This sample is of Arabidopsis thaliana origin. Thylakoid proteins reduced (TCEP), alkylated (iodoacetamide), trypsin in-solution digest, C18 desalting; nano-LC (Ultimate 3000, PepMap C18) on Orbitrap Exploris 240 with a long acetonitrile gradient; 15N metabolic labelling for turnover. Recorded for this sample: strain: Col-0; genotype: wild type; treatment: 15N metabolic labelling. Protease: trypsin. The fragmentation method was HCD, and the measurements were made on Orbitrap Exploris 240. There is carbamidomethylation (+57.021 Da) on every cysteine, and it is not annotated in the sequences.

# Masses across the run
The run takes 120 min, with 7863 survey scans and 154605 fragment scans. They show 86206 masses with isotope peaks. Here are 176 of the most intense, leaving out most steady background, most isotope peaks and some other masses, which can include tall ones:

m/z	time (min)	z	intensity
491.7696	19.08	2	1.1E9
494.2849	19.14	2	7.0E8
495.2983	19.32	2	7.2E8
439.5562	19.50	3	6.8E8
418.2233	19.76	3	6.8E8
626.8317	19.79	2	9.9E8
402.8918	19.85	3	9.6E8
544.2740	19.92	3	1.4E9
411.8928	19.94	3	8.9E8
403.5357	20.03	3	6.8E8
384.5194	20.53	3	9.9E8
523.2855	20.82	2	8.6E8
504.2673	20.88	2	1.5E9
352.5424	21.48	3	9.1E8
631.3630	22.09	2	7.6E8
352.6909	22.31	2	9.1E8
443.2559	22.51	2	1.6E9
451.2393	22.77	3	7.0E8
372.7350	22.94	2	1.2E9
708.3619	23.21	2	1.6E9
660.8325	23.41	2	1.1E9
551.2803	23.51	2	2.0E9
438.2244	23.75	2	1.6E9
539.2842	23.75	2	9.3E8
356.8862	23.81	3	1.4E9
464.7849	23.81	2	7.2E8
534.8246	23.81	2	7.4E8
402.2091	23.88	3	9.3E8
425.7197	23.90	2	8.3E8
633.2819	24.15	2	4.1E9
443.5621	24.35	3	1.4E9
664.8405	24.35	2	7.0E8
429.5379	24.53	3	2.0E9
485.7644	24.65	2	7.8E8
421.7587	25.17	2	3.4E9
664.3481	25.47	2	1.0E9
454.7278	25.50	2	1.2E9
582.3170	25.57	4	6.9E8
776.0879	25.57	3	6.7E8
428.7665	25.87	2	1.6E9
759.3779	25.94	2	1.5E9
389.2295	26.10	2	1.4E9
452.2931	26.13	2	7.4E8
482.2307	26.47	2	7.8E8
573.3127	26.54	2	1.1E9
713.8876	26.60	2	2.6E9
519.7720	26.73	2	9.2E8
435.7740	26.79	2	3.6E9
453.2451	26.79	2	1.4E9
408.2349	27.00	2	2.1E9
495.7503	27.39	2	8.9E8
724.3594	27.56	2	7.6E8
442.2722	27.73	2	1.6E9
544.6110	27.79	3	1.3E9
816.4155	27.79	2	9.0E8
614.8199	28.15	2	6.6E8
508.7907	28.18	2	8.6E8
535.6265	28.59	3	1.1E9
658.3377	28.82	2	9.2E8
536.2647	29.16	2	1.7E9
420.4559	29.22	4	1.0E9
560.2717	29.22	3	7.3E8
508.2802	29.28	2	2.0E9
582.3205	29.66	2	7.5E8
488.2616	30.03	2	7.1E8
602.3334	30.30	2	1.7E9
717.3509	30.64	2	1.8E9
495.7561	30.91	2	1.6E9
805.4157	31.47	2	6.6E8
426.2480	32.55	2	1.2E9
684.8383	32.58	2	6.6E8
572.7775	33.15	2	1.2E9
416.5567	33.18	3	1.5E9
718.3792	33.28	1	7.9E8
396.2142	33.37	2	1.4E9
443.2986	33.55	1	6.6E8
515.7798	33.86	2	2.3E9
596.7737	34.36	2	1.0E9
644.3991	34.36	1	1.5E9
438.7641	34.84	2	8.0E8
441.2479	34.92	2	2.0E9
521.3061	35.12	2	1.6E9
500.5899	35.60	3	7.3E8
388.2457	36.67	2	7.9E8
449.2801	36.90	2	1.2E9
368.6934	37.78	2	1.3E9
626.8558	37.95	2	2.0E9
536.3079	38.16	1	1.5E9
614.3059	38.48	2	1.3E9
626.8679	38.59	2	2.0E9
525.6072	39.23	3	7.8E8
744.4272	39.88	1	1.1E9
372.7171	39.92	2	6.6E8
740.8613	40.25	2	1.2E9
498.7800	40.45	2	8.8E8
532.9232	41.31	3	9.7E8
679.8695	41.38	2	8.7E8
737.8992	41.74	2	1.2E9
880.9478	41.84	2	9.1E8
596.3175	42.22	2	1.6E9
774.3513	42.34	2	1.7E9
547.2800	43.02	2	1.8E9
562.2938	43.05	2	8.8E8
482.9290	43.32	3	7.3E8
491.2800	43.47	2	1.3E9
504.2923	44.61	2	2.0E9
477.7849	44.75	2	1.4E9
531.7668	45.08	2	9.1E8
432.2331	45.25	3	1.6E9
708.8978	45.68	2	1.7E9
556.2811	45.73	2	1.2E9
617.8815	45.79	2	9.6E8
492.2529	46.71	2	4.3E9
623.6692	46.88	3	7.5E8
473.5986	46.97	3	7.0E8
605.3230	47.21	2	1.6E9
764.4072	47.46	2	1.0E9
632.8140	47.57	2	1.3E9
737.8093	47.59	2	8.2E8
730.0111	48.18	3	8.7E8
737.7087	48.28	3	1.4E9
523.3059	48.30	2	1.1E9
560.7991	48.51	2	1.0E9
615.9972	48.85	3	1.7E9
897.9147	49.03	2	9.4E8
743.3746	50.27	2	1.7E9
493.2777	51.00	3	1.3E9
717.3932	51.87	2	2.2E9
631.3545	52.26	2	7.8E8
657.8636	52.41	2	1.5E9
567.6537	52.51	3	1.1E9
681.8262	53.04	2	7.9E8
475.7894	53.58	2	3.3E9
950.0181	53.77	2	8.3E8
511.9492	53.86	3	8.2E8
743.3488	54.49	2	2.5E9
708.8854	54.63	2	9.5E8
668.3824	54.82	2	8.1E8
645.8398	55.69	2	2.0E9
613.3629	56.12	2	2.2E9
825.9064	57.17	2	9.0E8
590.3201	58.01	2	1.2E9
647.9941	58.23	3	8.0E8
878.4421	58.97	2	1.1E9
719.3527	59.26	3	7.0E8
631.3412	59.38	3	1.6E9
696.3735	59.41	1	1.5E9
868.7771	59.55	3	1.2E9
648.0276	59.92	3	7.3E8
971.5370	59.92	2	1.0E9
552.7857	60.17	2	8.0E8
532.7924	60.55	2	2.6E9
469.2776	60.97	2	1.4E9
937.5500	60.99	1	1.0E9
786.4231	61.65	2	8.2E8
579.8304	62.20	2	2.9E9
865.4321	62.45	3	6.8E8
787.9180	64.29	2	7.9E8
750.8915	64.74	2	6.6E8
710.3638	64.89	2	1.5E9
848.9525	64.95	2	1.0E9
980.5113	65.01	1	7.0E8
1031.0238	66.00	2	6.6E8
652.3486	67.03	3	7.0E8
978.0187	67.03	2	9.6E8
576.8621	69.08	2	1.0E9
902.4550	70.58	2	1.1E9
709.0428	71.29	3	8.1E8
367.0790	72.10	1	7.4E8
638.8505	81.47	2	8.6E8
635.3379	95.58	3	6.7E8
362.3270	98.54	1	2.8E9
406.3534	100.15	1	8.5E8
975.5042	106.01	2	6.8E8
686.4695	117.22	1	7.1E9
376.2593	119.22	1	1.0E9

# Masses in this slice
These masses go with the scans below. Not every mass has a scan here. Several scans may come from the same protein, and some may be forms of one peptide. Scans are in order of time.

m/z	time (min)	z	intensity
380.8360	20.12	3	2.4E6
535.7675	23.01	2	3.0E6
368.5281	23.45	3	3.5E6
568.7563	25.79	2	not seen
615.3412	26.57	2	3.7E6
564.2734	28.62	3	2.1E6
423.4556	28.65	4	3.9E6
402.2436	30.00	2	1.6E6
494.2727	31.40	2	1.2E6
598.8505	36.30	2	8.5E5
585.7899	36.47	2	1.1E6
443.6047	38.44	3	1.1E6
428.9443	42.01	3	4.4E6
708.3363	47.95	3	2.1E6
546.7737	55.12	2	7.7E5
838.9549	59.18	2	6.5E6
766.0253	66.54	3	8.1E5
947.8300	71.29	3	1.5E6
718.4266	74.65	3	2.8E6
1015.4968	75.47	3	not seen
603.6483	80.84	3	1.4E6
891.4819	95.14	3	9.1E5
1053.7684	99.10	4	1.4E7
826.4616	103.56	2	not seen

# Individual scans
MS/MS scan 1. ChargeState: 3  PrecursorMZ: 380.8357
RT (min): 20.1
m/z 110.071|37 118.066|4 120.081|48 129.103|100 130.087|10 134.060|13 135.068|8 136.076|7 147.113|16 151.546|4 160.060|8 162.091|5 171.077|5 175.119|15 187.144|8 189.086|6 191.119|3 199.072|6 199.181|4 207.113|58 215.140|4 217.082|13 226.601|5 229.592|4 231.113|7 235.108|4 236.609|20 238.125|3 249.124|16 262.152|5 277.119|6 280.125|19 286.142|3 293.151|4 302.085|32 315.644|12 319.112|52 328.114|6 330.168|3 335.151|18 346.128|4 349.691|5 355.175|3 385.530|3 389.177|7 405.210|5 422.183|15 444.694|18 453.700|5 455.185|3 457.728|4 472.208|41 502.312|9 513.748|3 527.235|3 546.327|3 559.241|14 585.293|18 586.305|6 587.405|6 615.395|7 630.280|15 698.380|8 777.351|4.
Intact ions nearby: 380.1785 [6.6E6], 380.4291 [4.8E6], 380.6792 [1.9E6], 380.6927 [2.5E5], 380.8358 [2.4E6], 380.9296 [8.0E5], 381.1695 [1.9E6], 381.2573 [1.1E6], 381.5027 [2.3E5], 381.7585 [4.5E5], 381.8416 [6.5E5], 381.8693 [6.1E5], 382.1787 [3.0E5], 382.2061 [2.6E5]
Likeliest peptide: SFEFAHCSR, very strong
Peaks accounted for: a2+ 207.113, imm F 120.081, imm H 110.071, y4++ 280.125, y7-H2O++ 444.694, y1+ 175.119, y3+ 422.183, y5+ 630.280, y4+ 559.241, y5++ 315.644, y6++ 389.177, y7++ 453.700, y2+ 262.152, y6+ 777.351, b2+ 235.108, y8++ 527.235

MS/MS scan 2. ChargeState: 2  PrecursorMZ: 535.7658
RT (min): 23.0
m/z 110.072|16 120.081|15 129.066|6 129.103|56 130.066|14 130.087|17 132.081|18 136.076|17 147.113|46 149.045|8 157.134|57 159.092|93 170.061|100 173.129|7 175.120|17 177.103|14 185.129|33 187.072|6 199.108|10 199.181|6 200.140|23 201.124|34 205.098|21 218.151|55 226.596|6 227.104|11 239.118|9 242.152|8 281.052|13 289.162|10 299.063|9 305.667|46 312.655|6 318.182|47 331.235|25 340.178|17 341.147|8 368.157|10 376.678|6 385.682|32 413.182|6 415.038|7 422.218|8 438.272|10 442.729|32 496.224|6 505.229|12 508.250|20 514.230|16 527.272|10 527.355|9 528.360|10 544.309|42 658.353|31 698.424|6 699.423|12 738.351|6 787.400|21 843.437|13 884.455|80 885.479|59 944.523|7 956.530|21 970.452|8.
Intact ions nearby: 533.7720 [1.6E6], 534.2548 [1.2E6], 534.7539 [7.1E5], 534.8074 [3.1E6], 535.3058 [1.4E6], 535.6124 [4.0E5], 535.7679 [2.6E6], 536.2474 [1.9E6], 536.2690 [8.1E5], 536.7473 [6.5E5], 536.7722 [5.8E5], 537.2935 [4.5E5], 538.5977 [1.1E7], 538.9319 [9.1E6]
Likeliest peptide: WPENPSNVK, very strong
Peaks accounted for: imm W 159.092, y8+ 884.455, y1-H2O+ 129.103, y1+ 147.113, y5+ 544.309, y8++ 442.729, y6+ 658.353, y7+ 787.400, y1-NH3+ 130.087, internal PEN 341.147, b3+ 413.182
Further peaks fit a co-eluting peptide: LAGEGNPVLAK, charge 2, m/z 534.81; its peaks: b2+ 185.129, y2+ 218.151, b3+ 242.152, y3+ 331.235, y5+ 527.355, y7+ 698.424

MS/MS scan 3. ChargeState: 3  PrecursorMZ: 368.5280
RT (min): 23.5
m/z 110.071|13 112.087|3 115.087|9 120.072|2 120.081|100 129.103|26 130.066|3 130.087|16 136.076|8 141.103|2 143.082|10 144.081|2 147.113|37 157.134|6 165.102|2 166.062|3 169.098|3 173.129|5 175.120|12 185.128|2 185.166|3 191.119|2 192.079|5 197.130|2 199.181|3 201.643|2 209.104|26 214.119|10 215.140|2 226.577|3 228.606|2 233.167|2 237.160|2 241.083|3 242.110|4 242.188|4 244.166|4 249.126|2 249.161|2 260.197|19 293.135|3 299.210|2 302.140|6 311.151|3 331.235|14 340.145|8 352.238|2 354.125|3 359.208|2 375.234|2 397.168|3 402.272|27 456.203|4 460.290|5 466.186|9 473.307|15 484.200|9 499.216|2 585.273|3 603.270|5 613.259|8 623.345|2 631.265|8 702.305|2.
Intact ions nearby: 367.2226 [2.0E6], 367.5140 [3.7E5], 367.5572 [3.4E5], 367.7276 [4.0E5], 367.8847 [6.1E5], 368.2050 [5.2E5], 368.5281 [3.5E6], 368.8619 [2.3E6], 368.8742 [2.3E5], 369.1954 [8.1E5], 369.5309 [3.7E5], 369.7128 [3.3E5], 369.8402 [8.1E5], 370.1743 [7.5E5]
Likeliest peptide: AHMGSFAAALK, very strong
Peaks accounted for: imm F 120.081, y1+ 147.113, y4+ 402.272, y1-H2O+ 129.103, b2+ 209.104, y2+ 260.197, y1-NH3+ 130.087, y5+ 473.307, y3+ 331.235, imm H 110.071, internal AAA 214.119, internal AA 143.082, b5+ 484.200, b5-H2O+ 466.186, internal AA-CO 115.087, b6+ 631.265, b3+ 340.145, b6-H2O+ 613.259, internal AL-CO 157.134, a6+ 603.270, y2-H2O+ 242.188, a5+ 456.203, b4+ 397.168, y5++ 237.160, y4++ 201.643, b7+ 702.305, internal AL 185.128

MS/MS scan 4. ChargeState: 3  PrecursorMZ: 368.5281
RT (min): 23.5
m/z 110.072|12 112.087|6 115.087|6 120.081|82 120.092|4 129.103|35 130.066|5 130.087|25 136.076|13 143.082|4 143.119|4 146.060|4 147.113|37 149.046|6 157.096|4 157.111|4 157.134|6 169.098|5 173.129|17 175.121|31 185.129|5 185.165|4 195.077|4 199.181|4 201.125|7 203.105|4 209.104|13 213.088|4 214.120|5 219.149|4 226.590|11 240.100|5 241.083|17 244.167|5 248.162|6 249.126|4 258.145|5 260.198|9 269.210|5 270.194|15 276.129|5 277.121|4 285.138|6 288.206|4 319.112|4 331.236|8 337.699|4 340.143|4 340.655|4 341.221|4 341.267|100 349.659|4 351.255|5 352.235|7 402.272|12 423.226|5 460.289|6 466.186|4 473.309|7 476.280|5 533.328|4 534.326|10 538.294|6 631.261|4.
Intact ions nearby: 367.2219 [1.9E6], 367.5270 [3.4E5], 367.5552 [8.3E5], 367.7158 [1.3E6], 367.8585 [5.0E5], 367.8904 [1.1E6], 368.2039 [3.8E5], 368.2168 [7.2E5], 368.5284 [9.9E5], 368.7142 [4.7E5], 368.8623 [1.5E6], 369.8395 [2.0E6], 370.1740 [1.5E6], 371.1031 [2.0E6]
Same precursor as scan 3 and at about the same time. Shared peaks include that scan's b2+, b3+, b6+, y1+, y2+, y3+, y4+ and y5+.
Likeliest peptide: AHMGSFAAALK, very strong
Peaks accounted for: imm F 120.081, y1+ 147.113, y1-H2O+ 129.103, y1-NH3+ 130.087, b2+ 209.104, imm H 110.072, y4+ 402.272, y2+ 260.198, y3+ 331.236, y5+ 473.309, internal AAA 214.120, b5-H2O+ 466.186, b3+ 340.143, b6+ 631.261

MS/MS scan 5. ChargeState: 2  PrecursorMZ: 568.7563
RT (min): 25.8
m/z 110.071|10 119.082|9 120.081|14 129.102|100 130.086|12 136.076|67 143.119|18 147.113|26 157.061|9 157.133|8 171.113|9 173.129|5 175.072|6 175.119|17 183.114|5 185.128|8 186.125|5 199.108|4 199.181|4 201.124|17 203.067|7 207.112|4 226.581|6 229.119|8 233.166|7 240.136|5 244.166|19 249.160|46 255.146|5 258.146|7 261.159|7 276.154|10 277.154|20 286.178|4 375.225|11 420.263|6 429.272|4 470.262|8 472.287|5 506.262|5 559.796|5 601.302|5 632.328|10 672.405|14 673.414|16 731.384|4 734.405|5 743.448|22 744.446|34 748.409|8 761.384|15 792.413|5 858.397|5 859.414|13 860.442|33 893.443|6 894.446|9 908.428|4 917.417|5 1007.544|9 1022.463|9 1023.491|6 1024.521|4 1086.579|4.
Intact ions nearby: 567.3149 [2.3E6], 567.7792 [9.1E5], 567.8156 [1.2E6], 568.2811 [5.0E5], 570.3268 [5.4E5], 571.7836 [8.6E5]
Likeliest peptide: SDQNWMVEK, strong
Peaks accounted for: y1-H2O+ 129.102, y1+ 147.113, y1-NH3+ 130.086, y3+ 375.225, y2+ 276.154, y2-H2O+ 258.146, b2+ 203.067, a2+ 175.072, y7-NH3+ 917.417, y4+ 506.262

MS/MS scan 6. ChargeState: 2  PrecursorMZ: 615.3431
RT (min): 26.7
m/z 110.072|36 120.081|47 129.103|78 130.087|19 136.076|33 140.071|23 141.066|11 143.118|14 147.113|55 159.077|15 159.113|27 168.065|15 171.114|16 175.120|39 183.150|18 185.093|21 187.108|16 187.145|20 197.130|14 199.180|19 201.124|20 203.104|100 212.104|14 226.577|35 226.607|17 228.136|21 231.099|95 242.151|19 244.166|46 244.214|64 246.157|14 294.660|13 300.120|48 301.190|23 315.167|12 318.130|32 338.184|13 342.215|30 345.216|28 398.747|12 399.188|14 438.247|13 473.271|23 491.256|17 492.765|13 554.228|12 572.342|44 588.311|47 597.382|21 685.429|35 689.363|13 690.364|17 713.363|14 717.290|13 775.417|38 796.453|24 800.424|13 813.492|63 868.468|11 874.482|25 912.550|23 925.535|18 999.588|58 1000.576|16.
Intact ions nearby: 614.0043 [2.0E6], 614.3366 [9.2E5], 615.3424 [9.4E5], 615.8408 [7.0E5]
Likeliest peptide: TESVQLVQTPK, very strong
Peaks accounted for: a2+ 203.104, b2+ 231.099, y1-H2O+ 129.103, y7+ 813.492, y9+ 999.588, y1+ 147.113, b3-H2O+ 300.120, y2+ 244.166, y5+ 572.342, y6+ 685.429, b3+ 318.130, y3+ 345.216, y7-NH3+ 796.453, y8+ 912.550, y4+ 473.271, y1-NH3+ 130.087, b4-H2O+ 399.188, internal SVQ 315.167

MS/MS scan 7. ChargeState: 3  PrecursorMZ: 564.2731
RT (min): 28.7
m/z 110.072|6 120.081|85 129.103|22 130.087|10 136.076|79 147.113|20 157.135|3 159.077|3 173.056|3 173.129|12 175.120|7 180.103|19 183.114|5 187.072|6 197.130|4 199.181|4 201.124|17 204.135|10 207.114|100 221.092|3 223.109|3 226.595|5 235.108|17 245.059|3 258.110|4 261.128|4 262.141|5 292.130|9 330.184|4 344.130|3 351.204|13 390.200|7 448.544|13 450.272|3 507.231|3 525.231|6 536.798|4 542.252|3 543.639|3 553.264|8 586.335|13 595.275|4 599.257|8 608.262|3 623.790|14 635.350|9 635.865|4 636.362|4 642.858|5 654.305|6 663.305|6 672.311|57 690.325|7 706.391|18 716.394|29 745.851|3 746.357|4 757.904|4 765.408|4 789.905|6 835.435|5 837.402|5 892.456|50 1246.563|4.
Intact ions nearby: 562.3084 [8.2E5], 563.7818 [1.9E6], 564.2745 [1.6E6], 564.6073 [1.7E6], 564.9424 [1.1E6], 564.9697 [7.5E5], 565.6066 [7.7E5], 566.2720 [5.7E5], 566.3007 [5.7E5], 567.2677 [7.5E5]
Likeliest peptide: ISFPGGGTHFHYGADK, very strong
Peaks accounted for: internal SF-CO 207.114, imm F 120.081, imm Y 136.076, y13++ 672.311, y1-H2O+ 129.103, y1+ 147.113, internal SF 235.108, b2+ 201.124, y12++ 623.790, y13+++ 448.544, a2+ 173.129, y1-NH3+ 130.087, internal YGA 292.130, y5+ 553.264, y6+ 690.325, y4+ 390.200, imm H 110.072, internal AD 187.072, y13-H2O++ 663.305, y7+ 837.402, y2+ 262.141, b2-H2O+ 183.114, b3-H2O+ 330.184, y11++ 595.275, y14++ 13C 746.357, y12+ 1246.563, internal PGGGTH 507.231, y14++ 745.851, internal GT 159.077, internal YG 221.092

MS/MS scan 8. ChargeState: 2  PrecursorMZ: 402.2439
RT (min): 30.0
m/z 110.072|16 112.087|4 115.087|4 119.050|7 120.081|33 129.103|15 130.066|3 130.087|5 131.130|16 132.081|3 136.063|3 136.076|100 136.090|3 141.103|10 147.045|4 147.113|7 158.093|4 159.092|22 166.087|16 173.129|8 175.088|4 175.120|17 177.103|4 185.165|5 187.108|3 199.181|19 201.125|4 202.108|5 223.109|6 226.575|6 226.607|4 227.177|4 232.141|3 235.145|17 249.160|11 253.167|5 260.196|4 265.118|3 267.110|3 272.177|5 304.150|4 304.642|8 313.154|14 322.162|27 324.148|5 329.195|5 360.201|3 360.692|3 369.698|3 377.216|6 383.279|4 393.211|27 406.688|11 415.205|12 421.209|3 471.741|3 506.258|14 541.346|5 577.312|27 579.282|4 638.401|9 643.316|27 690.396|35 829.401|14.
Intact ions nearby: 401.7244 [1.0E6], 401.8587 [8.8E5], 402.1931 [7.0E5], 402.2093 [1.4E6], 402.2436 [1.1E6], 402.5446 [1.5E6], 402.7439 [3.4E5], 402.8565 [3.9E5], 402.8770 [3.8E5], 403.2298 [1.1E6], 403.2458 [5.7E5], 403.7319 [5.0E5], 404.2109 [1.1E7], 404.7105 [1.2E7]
Likeliest peptide: ILRPTGF, strong
Peaks accounted for: y6+ 690.396, imm F 120.081, y5+ 577.312, a2+ 199.181, y1+ 166.087, b6+ 638.401, y2+ 223.109, b3+ 383.279, imm R-NH3 112.087, b2+ 227.177, y4+ 421.209

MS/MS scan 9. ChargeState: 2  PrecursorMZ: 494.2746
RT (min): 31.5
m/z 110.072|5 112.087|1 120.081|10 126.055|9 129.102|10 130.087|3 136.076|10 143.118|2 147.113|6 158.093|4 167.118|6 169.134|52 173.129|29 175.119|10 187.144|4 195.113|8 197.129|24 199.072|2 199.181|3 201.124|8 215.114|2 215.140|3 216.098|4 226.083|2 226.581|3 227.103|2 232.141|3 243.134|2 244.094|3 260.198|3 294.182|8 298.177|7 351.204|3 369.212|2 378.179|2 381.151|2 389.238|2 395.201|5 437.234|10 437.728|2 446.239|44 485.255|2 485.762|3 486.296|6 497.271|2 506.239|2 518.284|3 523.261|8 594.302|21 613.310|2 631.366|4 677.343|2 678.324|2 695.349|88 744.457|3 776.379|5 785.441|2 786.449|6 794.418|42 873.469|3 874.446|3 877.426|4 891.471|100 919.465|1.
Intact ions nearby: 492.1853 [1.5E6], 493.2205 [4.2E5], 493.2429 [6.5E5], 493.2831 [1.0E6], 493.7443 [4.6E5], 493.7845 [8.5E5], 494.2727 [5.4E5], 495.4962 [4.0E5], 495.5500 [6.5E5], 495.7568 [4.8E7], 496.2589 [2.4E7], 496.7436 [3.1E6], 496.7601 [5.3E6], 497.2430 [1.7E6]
Likeliest peptide: NELIELEK, strong
Peaks accounted for: y1-H2O+ 129.102, y1+ 147.113, a2+ 216.098, y5+ 631.366, b2+ 244.094, y6+ 744.457, parent-NH3++ 485.762, y1-NH3+ 130.087, y4+ 518.284, y3+ 389.238, b2-H2O+ 226.083

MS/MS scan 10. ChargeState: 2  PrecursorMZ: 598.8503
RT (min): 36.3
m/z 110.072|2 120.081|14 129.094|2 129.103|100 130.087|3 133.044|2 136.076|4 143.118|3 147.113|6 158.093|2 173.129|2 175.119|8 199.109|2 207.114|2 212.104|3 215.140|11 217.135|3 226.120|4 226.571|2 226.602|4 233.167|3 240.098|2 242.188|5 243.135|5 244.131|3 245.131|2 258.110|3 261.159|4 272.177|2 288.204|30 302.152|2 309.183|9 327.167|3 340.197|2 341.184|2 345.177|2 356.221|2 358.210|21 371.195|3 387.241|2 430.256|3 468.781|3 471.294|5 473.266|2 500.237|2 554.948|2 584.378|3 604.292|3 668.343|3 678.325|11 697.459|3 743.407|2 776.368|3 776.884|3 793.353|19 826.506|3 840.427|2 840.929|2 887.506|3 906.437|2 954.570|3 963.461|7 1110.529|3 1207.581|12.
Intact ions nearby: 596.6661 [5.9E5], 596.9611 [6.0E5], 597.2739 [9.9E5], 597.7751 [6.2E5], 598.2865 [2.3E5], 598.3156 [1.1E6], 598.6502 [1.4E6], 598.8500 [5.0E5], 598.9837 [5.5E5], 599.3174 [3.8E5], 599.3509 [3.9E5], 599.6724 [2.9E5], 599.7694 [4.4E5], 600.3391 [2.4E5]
Likeliest peptide: LEQEILLPNK, very strong
Peaks accounted for: y1-H2O+ 129.103, y3+ 358.210, a2+ 215.140, y1+ 147.113, y4+ 471.294, b2+ 243.135, y2+ 261.159, y8+ 954.570, y7+ 826.506, y2-NH3+ 244.131, y6+ 697.459, y5+ 584.378, y1-NH3+ 130.087, b3+ 371.195, y8-H2O++ 468.781, y3-NH3+ 341.184, y3-H2O+ 340.197, b4+ 500.237, internal EIL 356.221

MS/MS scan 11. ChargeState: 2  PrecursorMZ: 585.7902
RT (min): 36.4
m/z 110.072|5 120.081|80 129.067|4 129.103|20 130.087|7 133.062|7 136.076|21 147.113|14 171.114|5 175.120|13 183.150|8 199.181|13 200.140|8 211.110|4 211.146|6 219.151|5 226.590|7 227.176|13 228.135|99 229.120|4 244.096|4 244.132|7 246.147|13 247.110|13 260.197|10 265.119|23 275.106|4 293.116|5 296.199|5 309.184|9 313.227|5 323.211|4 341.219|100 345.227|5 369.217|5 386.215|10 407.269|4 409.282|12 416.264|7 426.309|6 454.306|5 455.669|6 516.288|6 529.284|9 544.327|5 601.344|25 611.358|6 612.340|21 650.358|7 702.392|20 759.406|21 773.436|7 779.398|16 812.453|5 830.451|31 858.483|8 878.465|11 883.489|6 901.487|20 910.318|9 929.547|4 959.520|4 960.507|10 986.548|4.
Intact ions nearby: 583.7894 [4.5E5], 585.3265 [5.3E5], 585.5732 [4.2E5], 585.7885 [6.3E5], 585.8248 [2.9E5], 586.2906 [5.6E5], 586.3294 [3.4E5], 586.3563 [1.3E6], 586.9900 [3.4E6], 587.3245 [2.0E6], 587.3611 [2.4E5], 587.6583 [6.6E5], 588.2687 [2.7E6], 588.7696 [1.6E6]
Likeliest peptide: EYVENEFLK, very strong
Peaks accounted for: imm F 120.081, a2+ 265.119, imm Y 136.076, y1-H2O+ 129.103, y6+ 779.398, y1+ 147.113, y7+ 878.465, y2+ 260.197, y1-NH3+ 130.087, y5+ 650.358, b2+ 293.116, y3+ 407.269, b2-H2O+ 275.106

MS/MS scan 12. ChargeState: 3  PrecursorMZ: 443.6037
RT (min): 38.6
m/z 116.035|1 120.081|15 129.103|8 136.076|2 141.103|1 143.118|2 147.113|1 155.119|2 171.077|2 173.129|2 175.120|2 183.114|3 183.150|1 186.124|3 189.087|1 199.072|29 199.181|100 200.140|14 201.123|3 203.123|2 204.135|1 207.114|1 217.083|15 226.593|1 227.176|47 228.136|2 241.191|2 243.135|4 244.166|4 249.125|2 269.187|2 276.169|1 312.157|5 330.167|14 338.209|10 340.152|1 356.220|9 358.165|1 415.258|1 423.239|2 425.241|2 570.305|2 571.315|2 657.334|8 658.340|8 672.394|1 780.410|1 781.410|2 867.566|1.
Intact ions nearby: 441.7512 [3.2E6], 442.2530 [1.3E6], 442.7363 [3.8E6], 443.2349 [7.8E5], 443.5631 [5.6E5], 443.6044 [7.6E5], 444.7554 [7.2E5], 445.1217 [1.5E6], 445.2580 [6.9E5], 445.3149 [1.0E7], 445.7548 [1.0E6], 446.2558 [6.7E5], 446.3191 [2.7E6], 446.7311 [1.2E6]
Likeliest peptide: FEGKPLVQILGK, weak
Peaks accounted for: imm F 120.081, y1-H2O+ 129.103, y2-H2O+ 186.124, a2+ 249.125, y8+ 867.566, y1+ 147.113, y2+ 204.135

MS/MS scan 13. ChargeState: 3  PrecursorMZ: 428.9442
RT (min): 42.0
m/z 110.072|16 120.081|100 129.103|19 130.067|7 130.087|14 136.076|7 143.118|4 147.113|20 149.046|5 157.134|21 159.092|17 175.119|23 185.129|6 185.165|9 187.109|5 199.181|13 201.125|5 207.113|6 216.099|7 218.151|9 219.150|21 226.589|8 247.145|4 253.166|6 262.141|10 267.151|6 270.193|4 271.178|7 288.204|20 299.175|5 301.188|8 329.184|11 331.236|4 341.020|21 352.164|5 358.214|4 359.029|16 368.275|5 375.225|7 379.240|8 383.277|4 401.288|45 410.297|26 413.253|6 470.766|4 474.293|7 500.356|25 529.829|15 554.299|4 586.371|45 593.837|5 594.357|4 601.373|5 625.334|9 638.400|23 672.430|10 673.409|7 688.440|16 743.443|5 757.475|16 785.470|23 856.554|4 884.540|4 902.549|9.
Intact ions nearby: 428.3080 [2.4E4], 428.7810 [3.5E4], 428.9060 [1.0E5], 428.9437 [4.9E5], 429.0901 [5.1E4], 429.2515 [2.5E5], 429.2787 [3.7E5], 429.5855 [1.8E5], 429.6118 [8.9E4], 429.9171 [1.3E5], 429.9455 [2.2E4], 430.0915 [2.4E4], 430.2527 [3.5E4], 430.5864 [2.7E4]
Against scan 8, the neutral mass is about 481.34 Da heavier. The peaks in common include that scan's b3+ and b6+. Moved by the same mass: that scan's y4+ to 902.549 (y8+ here).
Likeliest peptide: ILRPTGFVIIR, very strong
Peaks accounted for: imm F 120.081, y10++ 586.371, y3+ 401.288, y4+ 500.356, b6+ 638.400, y1+ 175.119, b7+ 785.470, internal FV-CO 219.150, y2+ 288.204, a7+ 757.475, y9++ 529.829, a2+ 199.181, y8+ 902.549, y2-NH3+ 271.178, internal FV 247.145, b3+ 383.277, y2-H2O+ 270.193, b8+ 884.540

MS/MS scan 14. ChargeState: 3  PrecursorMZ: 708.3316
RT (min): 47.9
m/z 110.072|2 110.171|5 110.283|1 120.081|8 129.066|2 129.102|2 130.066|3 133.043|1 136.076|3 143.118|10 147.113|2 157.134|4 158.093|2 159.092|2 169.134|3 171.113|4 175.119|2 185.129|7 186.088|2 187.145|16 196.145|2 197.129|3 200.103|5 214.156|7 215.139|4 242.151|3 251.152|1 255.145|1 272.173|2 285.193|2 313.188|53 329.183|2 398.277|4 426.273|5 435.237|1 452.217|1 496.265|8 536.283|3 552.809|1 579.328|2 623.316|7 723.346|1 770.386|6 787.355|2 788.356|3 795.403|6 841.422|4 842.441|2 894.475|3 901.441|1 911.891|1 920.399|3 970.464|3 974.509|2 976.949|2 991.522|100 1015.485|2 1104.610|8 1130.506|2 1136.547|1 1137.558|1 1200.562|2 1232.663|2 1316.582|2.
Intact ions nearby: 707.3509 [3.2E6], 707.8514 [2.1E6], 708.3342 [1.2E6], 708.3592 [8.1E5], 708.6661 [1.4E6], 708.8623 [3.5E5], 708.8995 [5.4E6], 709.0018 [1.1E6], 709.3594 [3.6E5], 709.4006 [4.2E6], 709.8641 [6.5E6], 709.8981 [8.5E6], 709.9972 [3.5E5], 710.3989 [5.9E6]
Likeliest peptide: GLIGTNHNWCEAFSTYPR, very strong
Peaks accounted for: a2+ 143.118, imm F 120.081, y5+ 623.316, y6+ 770.386, y7+ 841.422, b2+ 171.113, imm Y 136.076, y4+ 536.283, y15++ 920.399, y8+ 970.464, imm H 110.072, y2+ 272.173, y1+ 175.119, imm W 159.092, y10+ 1316.582, y1-NH3+ 158.093, y9+ 1130.506, y16++ 976.949, imm C(cam) 133.043, y15-NH3++ 911.891, y2-NH3+ 255.145, y3+ 435.237
Further peaks fit a co-eluting peptide: IAQIPVSEAYLGR, charge 2, m/z 708.90; its peaks: b2+ 185.129, b3+ 313.188, b4+ 426.273, y5+ 579.328, y7+ 795.403, y8+ 894.475, y9+ 991.522, y10+ 1104.610, y11+ 1232.663

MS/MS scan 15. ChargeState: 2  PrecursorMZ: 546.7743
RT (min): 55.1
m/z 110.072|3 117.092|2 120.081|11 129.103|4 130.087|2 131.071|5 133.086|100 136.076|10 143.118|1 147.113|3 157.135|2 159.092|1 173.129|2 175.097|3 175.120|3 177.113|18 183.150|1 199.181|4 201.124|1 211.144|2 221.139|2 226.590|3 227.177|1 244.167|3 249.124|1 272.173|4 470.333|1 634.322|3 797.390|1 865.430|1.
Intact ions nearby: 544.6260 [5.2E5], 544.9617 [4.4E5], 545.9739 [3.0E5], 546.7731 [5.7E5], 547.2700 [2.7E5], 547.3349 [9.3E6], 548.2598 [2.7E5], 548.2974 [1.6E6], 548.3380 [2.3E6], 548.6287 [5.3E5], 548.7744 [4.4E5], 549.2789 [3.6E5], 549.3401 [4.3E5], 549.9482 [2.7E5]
Likeliest peptide: (-17.03)-QALYGFDAPK, strong
Peaks accounted for: imm F 120.081, imm Y 136.076, y1-H2O+ 129.103, y1+ 147.113, y2+ 244.167, y6+ 634.322, y1-NH3+ 130.087, y7+ 797.390

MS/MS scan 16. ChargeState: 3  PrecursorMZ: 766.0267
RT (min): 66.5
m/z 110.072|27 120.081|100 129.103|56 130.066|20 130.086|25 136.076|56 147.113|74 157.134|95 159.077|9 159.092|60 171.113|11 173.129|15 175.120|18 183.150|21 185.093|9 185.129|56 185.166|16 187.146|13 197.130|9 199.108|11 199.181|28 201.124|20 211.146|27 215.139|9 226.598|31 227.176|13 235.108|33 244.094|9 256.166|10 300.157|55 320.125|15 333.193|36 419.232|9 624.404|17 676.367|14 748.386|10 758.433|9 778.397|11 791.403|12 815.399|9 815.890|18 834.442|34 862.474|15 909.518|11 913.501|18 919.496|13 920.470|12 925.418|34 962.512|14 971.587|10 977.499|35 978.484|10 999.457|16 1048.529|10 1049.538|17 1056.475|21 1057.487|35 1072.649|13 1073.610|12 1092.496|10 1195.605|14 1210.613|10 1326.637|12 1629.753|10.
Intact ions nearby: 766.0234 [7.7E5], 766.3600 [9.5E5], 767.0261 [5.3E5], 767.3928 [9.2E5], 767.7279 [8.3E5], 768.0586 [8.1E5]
Likeliest peptide: LADFGYSTDMFEKDTELWK, very strong
Peaks accounted for: imm F 120.081, a2+ 157.134, y1+ 147.113, imm W 159.092, y1-H2O+ 129.103, b2+ 185.129, imm Y 136.076, b3+ 300.157, y2+ 333.193, y15++ 925.418, y1-NH3+ 130.086, y17++ 1056.475, internal DFG 320.125, y5+ 676.367, y9+ 1195.605, y7+ 919.496, y10+ 1326.637, y6+ 791.403, y8+ 1048.529, y13+ 1629.753

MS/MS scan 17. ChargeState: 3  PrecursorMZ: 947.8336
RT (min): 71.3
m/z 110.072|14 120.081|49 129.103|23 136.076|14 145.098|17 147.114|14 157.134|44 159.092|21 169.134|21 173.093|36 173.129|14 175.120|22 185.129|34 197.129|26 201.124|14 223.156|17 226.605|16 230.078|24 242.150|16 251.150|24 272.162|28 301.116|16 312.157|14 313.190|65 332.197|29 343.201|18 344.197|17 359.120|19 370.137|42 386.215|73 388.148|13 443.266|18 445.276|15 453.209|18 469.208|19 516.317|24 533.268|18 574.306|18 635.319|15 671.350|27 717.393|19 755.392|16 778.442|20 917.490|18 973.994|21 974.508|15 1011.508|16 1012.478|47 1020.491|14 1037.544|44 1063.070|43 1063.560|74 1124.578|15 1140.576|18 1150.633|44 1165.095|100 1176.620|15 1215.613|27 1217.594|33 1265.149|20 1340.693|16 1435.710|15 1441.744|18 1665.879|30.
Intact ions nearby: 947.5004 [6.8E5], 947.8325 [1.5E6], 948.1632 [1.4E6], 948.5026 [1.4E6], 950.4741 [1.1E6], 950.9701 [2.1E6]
Likeliest peptide: ALQVTPDAVFSTAVTSLKPEDGLDPNR, strong
Peaks accounted for: y22++ 1165.095, y3+ 386.215, b3+ 313.190, imm F 120.081, y9+ 1012.478, a2+ 157.134, b2+ 185.129, internal TAV 272.162, y6+ 671.350, y23++ 1215.613, y1+ 175.120, y18++ 973.994, y24++ 1265.149, y13+ 1441.744, y10+ 1140.576, y12+ 1340.693

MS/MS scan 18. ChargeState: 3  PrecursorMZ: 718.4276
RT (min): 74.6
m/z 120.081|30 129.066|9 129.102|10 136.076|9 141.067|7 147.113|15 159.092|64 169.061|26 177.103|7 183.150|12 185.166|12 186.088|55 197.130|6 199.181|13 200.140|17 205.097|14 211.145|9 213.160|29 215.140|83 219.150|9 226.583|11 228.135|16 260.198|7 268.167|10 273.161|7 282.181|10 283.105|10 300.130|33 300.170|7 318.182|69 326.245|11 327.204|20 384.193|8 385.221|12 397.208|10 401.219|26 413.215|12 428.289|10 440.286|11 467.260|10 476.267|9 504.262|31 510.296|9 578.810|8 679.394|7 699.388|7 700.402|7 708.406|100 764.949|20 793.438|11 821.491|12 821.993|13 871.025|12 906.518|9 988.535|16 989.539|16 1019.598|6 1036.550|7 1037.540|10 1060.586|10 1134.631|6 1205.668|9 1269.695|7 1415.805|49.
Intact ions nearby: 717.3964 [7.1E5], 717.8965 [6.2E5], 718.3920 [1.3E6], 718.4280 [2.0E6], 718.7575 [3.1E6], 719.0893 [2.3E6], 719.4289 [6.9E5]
Likeliest peptide: GQNLVLIPLADLINHNPAIK, very strong
Peaks accounted for: y13++ 708.406, b2+ 186.088, y13+ 1415.805, b3+ 300.130, b2-NH3+ 169.061, y14++ 764.949, internal NLV 327.204, y1+ 147.113, y15++ 13C 821.993, b4+ 413.215, y15++ 821.491, a4+ 385.221, y16++ 871.025, internal NLVL 440.286, internal LVL 326.245, y7+ 793.438, b3-NH3+ 283.105, y4+ 428.289, internal PLAD 397.208, internal PLA 282.181, y1-H2O+ 129.102, internal PLADL 510.296, y8+ 906.518, y11+ 1205.668, y6+ 679.394, y2+ 260.198, y9+ 1019.598

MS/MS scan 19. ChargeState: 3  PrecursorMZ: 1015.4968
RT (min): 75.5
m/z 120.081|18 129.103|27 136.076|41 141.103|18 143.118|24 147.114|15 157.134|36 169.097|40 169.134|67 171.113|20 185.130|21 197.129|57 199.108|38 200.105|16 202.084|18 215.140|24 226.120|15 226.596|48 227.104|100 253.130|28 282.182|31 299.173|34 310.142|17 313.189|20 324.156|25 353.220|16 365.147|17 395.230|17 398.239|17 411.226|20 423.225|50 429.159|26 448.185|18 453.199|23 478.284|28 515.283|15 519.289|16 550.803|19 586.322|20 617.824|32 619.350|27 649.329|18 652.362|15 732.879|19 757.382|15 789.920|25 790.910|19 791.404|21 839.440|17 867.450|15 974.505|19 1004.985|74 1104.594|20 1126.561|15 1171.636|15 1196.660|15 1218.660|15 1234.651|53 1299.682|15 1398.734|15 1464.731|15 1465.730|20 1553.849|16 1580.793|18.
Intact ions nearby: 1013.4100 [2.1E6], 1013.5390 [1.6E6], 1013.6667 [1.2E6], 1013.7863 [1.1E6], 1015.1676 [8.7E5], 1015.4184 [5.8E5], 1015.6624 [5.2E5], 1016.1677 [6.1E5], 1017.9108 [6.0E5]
Likeliest peptide: NSYTLTIEIPESDPFFGDKLDIAESNK picked at isotope +1, weak
Peaks accounted for: y18++ 1004.985, imm Y 136.076, y1-H2O+ 129.103, y13-H2O+ 1465.730, y14++ 790.910, b2+ 202.084, y14+ 1580.793, imm F 120.081, b4-H2O+ 448.185, b3+ 365.147, y1+ 147.114

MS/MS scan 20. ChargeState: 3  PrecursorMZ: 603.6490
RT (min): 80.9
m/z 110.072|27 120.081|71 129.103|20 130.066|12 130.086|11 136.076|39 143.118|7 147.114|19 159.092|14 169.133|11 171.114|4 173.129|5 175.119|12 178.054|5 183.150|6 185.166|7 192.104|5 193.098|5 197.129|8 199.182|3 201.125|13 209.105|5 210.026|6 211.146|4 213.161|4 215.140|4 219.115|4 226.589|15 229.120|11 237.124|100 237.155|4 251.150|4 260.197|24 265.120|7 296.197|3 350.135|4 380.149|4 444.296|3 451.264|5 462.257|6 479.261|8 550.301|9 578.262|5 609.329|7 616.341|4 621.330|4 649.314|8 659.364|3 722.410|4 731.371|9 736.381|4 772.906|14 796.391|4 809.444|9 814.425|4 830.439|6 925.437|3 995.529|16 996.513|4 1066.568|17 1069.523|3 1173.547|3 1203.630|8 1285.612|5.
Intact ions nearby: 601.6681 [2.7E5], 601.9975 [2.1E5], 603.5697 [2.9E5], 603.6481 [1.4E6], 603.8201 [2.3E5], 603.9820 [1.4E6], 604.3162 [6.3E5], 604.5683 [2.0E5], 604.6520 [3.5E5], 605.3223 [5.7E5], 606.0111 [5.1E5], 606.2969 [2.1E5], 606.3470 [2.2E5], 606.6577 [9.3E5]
Likeliest peptide: TYDLLHAWSIFSDIK, very strong
Peaks accounted for: a2+ 237.124, imm F 120.081, imm Y 136.076, imm H 110.072, y2+ 260.197, y1-H2O+ 129.103, y1+ 147.114, y9+ 1066.568, y8+ 995.529, y13++ 772.906, imm W 159.092, internal SI 201.125, internal DL 229.120, y1-NH3+ 130.086, y7+ 809.444, internal DLLH 479.261, y10+ 1203.630, b2+ 265.120, y5+ 609.329, y4+ 462.257, internal HA 209.105, internal SI-CO 173.129, b3+ 380.149, internal LH 251.150, internal FSD 350.135, y6+ 722.410, b7-H2O+ 796.391, b7+ 814.425, b9-H2O+ 1069.523

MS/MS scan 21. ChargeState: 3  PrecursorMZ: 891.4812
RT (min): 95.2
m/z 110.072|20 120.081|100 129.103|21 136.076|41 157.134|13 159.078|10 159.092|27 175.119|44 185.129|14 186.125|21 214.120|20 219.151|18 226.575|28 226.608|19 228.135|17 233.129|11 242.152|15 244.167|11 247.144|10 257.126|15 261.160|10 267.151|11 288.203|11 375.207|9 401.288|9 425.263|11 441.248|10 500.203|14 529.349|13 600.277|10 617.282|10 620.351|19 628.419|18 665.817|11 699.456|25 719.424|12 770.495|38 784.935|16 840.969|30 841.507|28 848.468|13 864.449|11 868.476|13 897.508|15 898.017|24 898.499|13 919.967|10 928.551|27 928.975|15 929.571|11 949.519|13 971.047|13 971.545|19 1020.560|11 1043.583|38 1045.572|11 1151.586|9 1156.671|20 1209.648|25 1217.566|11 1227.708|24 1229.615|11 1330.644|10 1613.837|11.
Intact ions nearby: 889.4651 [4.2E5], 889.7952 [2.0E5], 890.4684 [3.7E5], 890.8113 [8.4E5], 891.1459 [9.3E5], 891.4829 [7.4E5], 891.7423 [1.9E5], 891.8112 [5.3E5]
Likeliest peptide: EATTDVWQGTQLLAIDSAAAVQLLR picked at isotope +2, very strong
Peaks accounted for: y1+ 175.119, y7+ 770.495, y10+ 1043.583, y9+ 928.551, imm W 159.092, y6+ 699.456, y12+ 1227.708, y11+ 1156.671, internal AAA 214.120, y5+ 628.419, internal AAV 242.152, b5-H2O+ 500.203, y4+ 529.349, b11+ 1217.566, y2+ 288.203, b6+ 617.282, b12+ 1330.644, y3+ 401.288

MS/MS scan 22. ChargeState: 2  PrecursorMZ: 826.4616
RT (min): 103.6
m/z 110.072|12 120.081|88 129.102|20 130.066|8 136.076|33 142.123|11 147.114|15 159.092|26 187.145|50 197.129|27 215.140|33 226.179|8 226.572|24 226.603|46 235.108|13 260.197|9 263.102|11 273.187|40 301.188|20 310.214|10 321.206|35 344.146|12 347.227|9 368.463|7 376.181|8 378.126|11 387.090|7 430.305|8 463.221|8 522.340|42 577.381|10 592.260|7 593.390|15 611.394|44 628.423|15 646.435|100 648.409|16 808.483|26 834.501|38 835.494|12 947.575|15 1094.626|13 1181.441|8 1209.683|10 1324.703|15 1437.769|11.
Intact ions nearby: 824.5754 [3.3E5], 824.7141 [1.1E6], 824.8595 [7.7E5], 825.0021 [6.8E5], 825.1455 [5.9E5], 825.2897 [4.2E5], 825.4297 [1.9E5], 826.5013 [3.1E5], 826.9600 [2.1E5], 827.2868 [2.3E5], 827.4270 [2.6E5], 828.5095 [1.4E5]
Likeliest peptide: ITLDDFIWAFGILK, very strong
Peaks accounted for: imm F 120.081, a2+ 187.145, y7+ 834.501, b2+ 215.140, b2-H2O+ 197.129, imm W 159.092, y1-H2O+ 129.102, y6+ 648.409, y1+ 147.114, y8+ 947.575, y11+ 1324.703, y9+ 1094.626, internal LDD 344.146, y12+ 1437.769, y5+ 577.381, y10+ 1209.683, b3-H2O+ 310.214, y2+ 260.197, y4+ 430.305

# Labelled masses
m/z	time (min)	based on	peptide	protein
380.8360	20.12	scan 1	SFEFAHCSR	At1g04430
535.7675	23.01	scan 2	WPENPSNVK	AT3G11560 protein (Q8H0W4)
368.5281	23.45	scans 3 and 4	AHMGSFAAALK	At1g04430
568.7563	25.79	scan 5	SDQNWMVEK	At1g04430
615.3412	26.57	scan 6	TESVQLVQTPK	AT3G11560 protein (Q8H0W4)
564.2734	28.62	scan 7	ISFPGGGTHFHYGADK	At1g04430
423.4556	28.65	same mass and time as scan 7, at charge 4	ISFPGGGTHFHYGADK	At1g04430
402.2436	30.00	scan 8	ILRPTGF	At1g04430
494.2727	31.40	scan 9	NELIELEK	AT3G11560 protein (Q8H0W4)
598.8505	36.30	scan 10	LEQEILLPNK	LSMT-L
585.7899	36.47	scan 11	EYVENEFLK	LSMT-L
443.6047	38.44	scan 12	FEGKPLVQILGK (only a guess)	KDSB, if the peptide is right
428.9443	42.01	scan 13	ILRPTGFVIIR	At1g04430
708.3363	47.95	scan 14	GLIGTNHNWCEAFSTYPR	At1g04430
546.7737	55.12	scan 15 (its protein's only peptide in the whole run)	(-17.03)-QALYGFDAPK	CESA5 (or a close relative) (rests on one peptide)
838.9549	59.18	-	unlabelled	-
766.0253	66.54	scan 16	LADFGYSTDMFEKDTELWK	At1g04430
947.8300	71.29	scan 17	ALQVTPDAVFSTAVTSLKPEDGLDPNR	KDSB
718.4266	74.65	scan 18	GQNLVLIPLADLINHNPAIK	LSMT-L
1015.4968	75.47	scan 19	NSYTLTIEIPESDPFFGDKLDIAESNK picked at isotope +1 (uncertain)	LSMT-L, if the peptide is right
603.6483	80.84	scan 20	TYDLLHAWSIFSDIK	At1g04430
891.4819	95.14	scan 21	EATTDVWQGTQLLAIDSAAAVQLLR picked at isotope +2	AT3G11560 protein (Q8H0W4)
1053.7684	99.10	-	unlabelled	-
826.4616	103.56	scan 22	ITLDDFIWAFGILK	LSMT-L

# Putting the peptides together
- Scans 1, 3, 4, 5, 7, 8, 13, 14, 16 and 20: 9 peptides of Probable methyltransferase PMT8 (At1g04430, Q940J9). These scans cover residues 167-175, 179-194, 279-287, 423-441, 468-478, 503-535 and 551-561 of its 623 residues.
- Scans 2, 6, 9 and 21: 4 peptides of AT3G11560 protein (At3g11560, Q8H0W4). These scans cover residues 500-508, 696-703, 730-740 and 754-778 of its 872 residues.
- Scans 10, 11, 18 and 22: 4 peptides of [Fructose-bisphosphate aldolase]-lysine N-methyltransferase, chloroplastic (LSMT-L, Q9XI84). These scans cover residues 177-195, 202-215 and 224-243 of its 482 residues. Scan 19 may belong here too.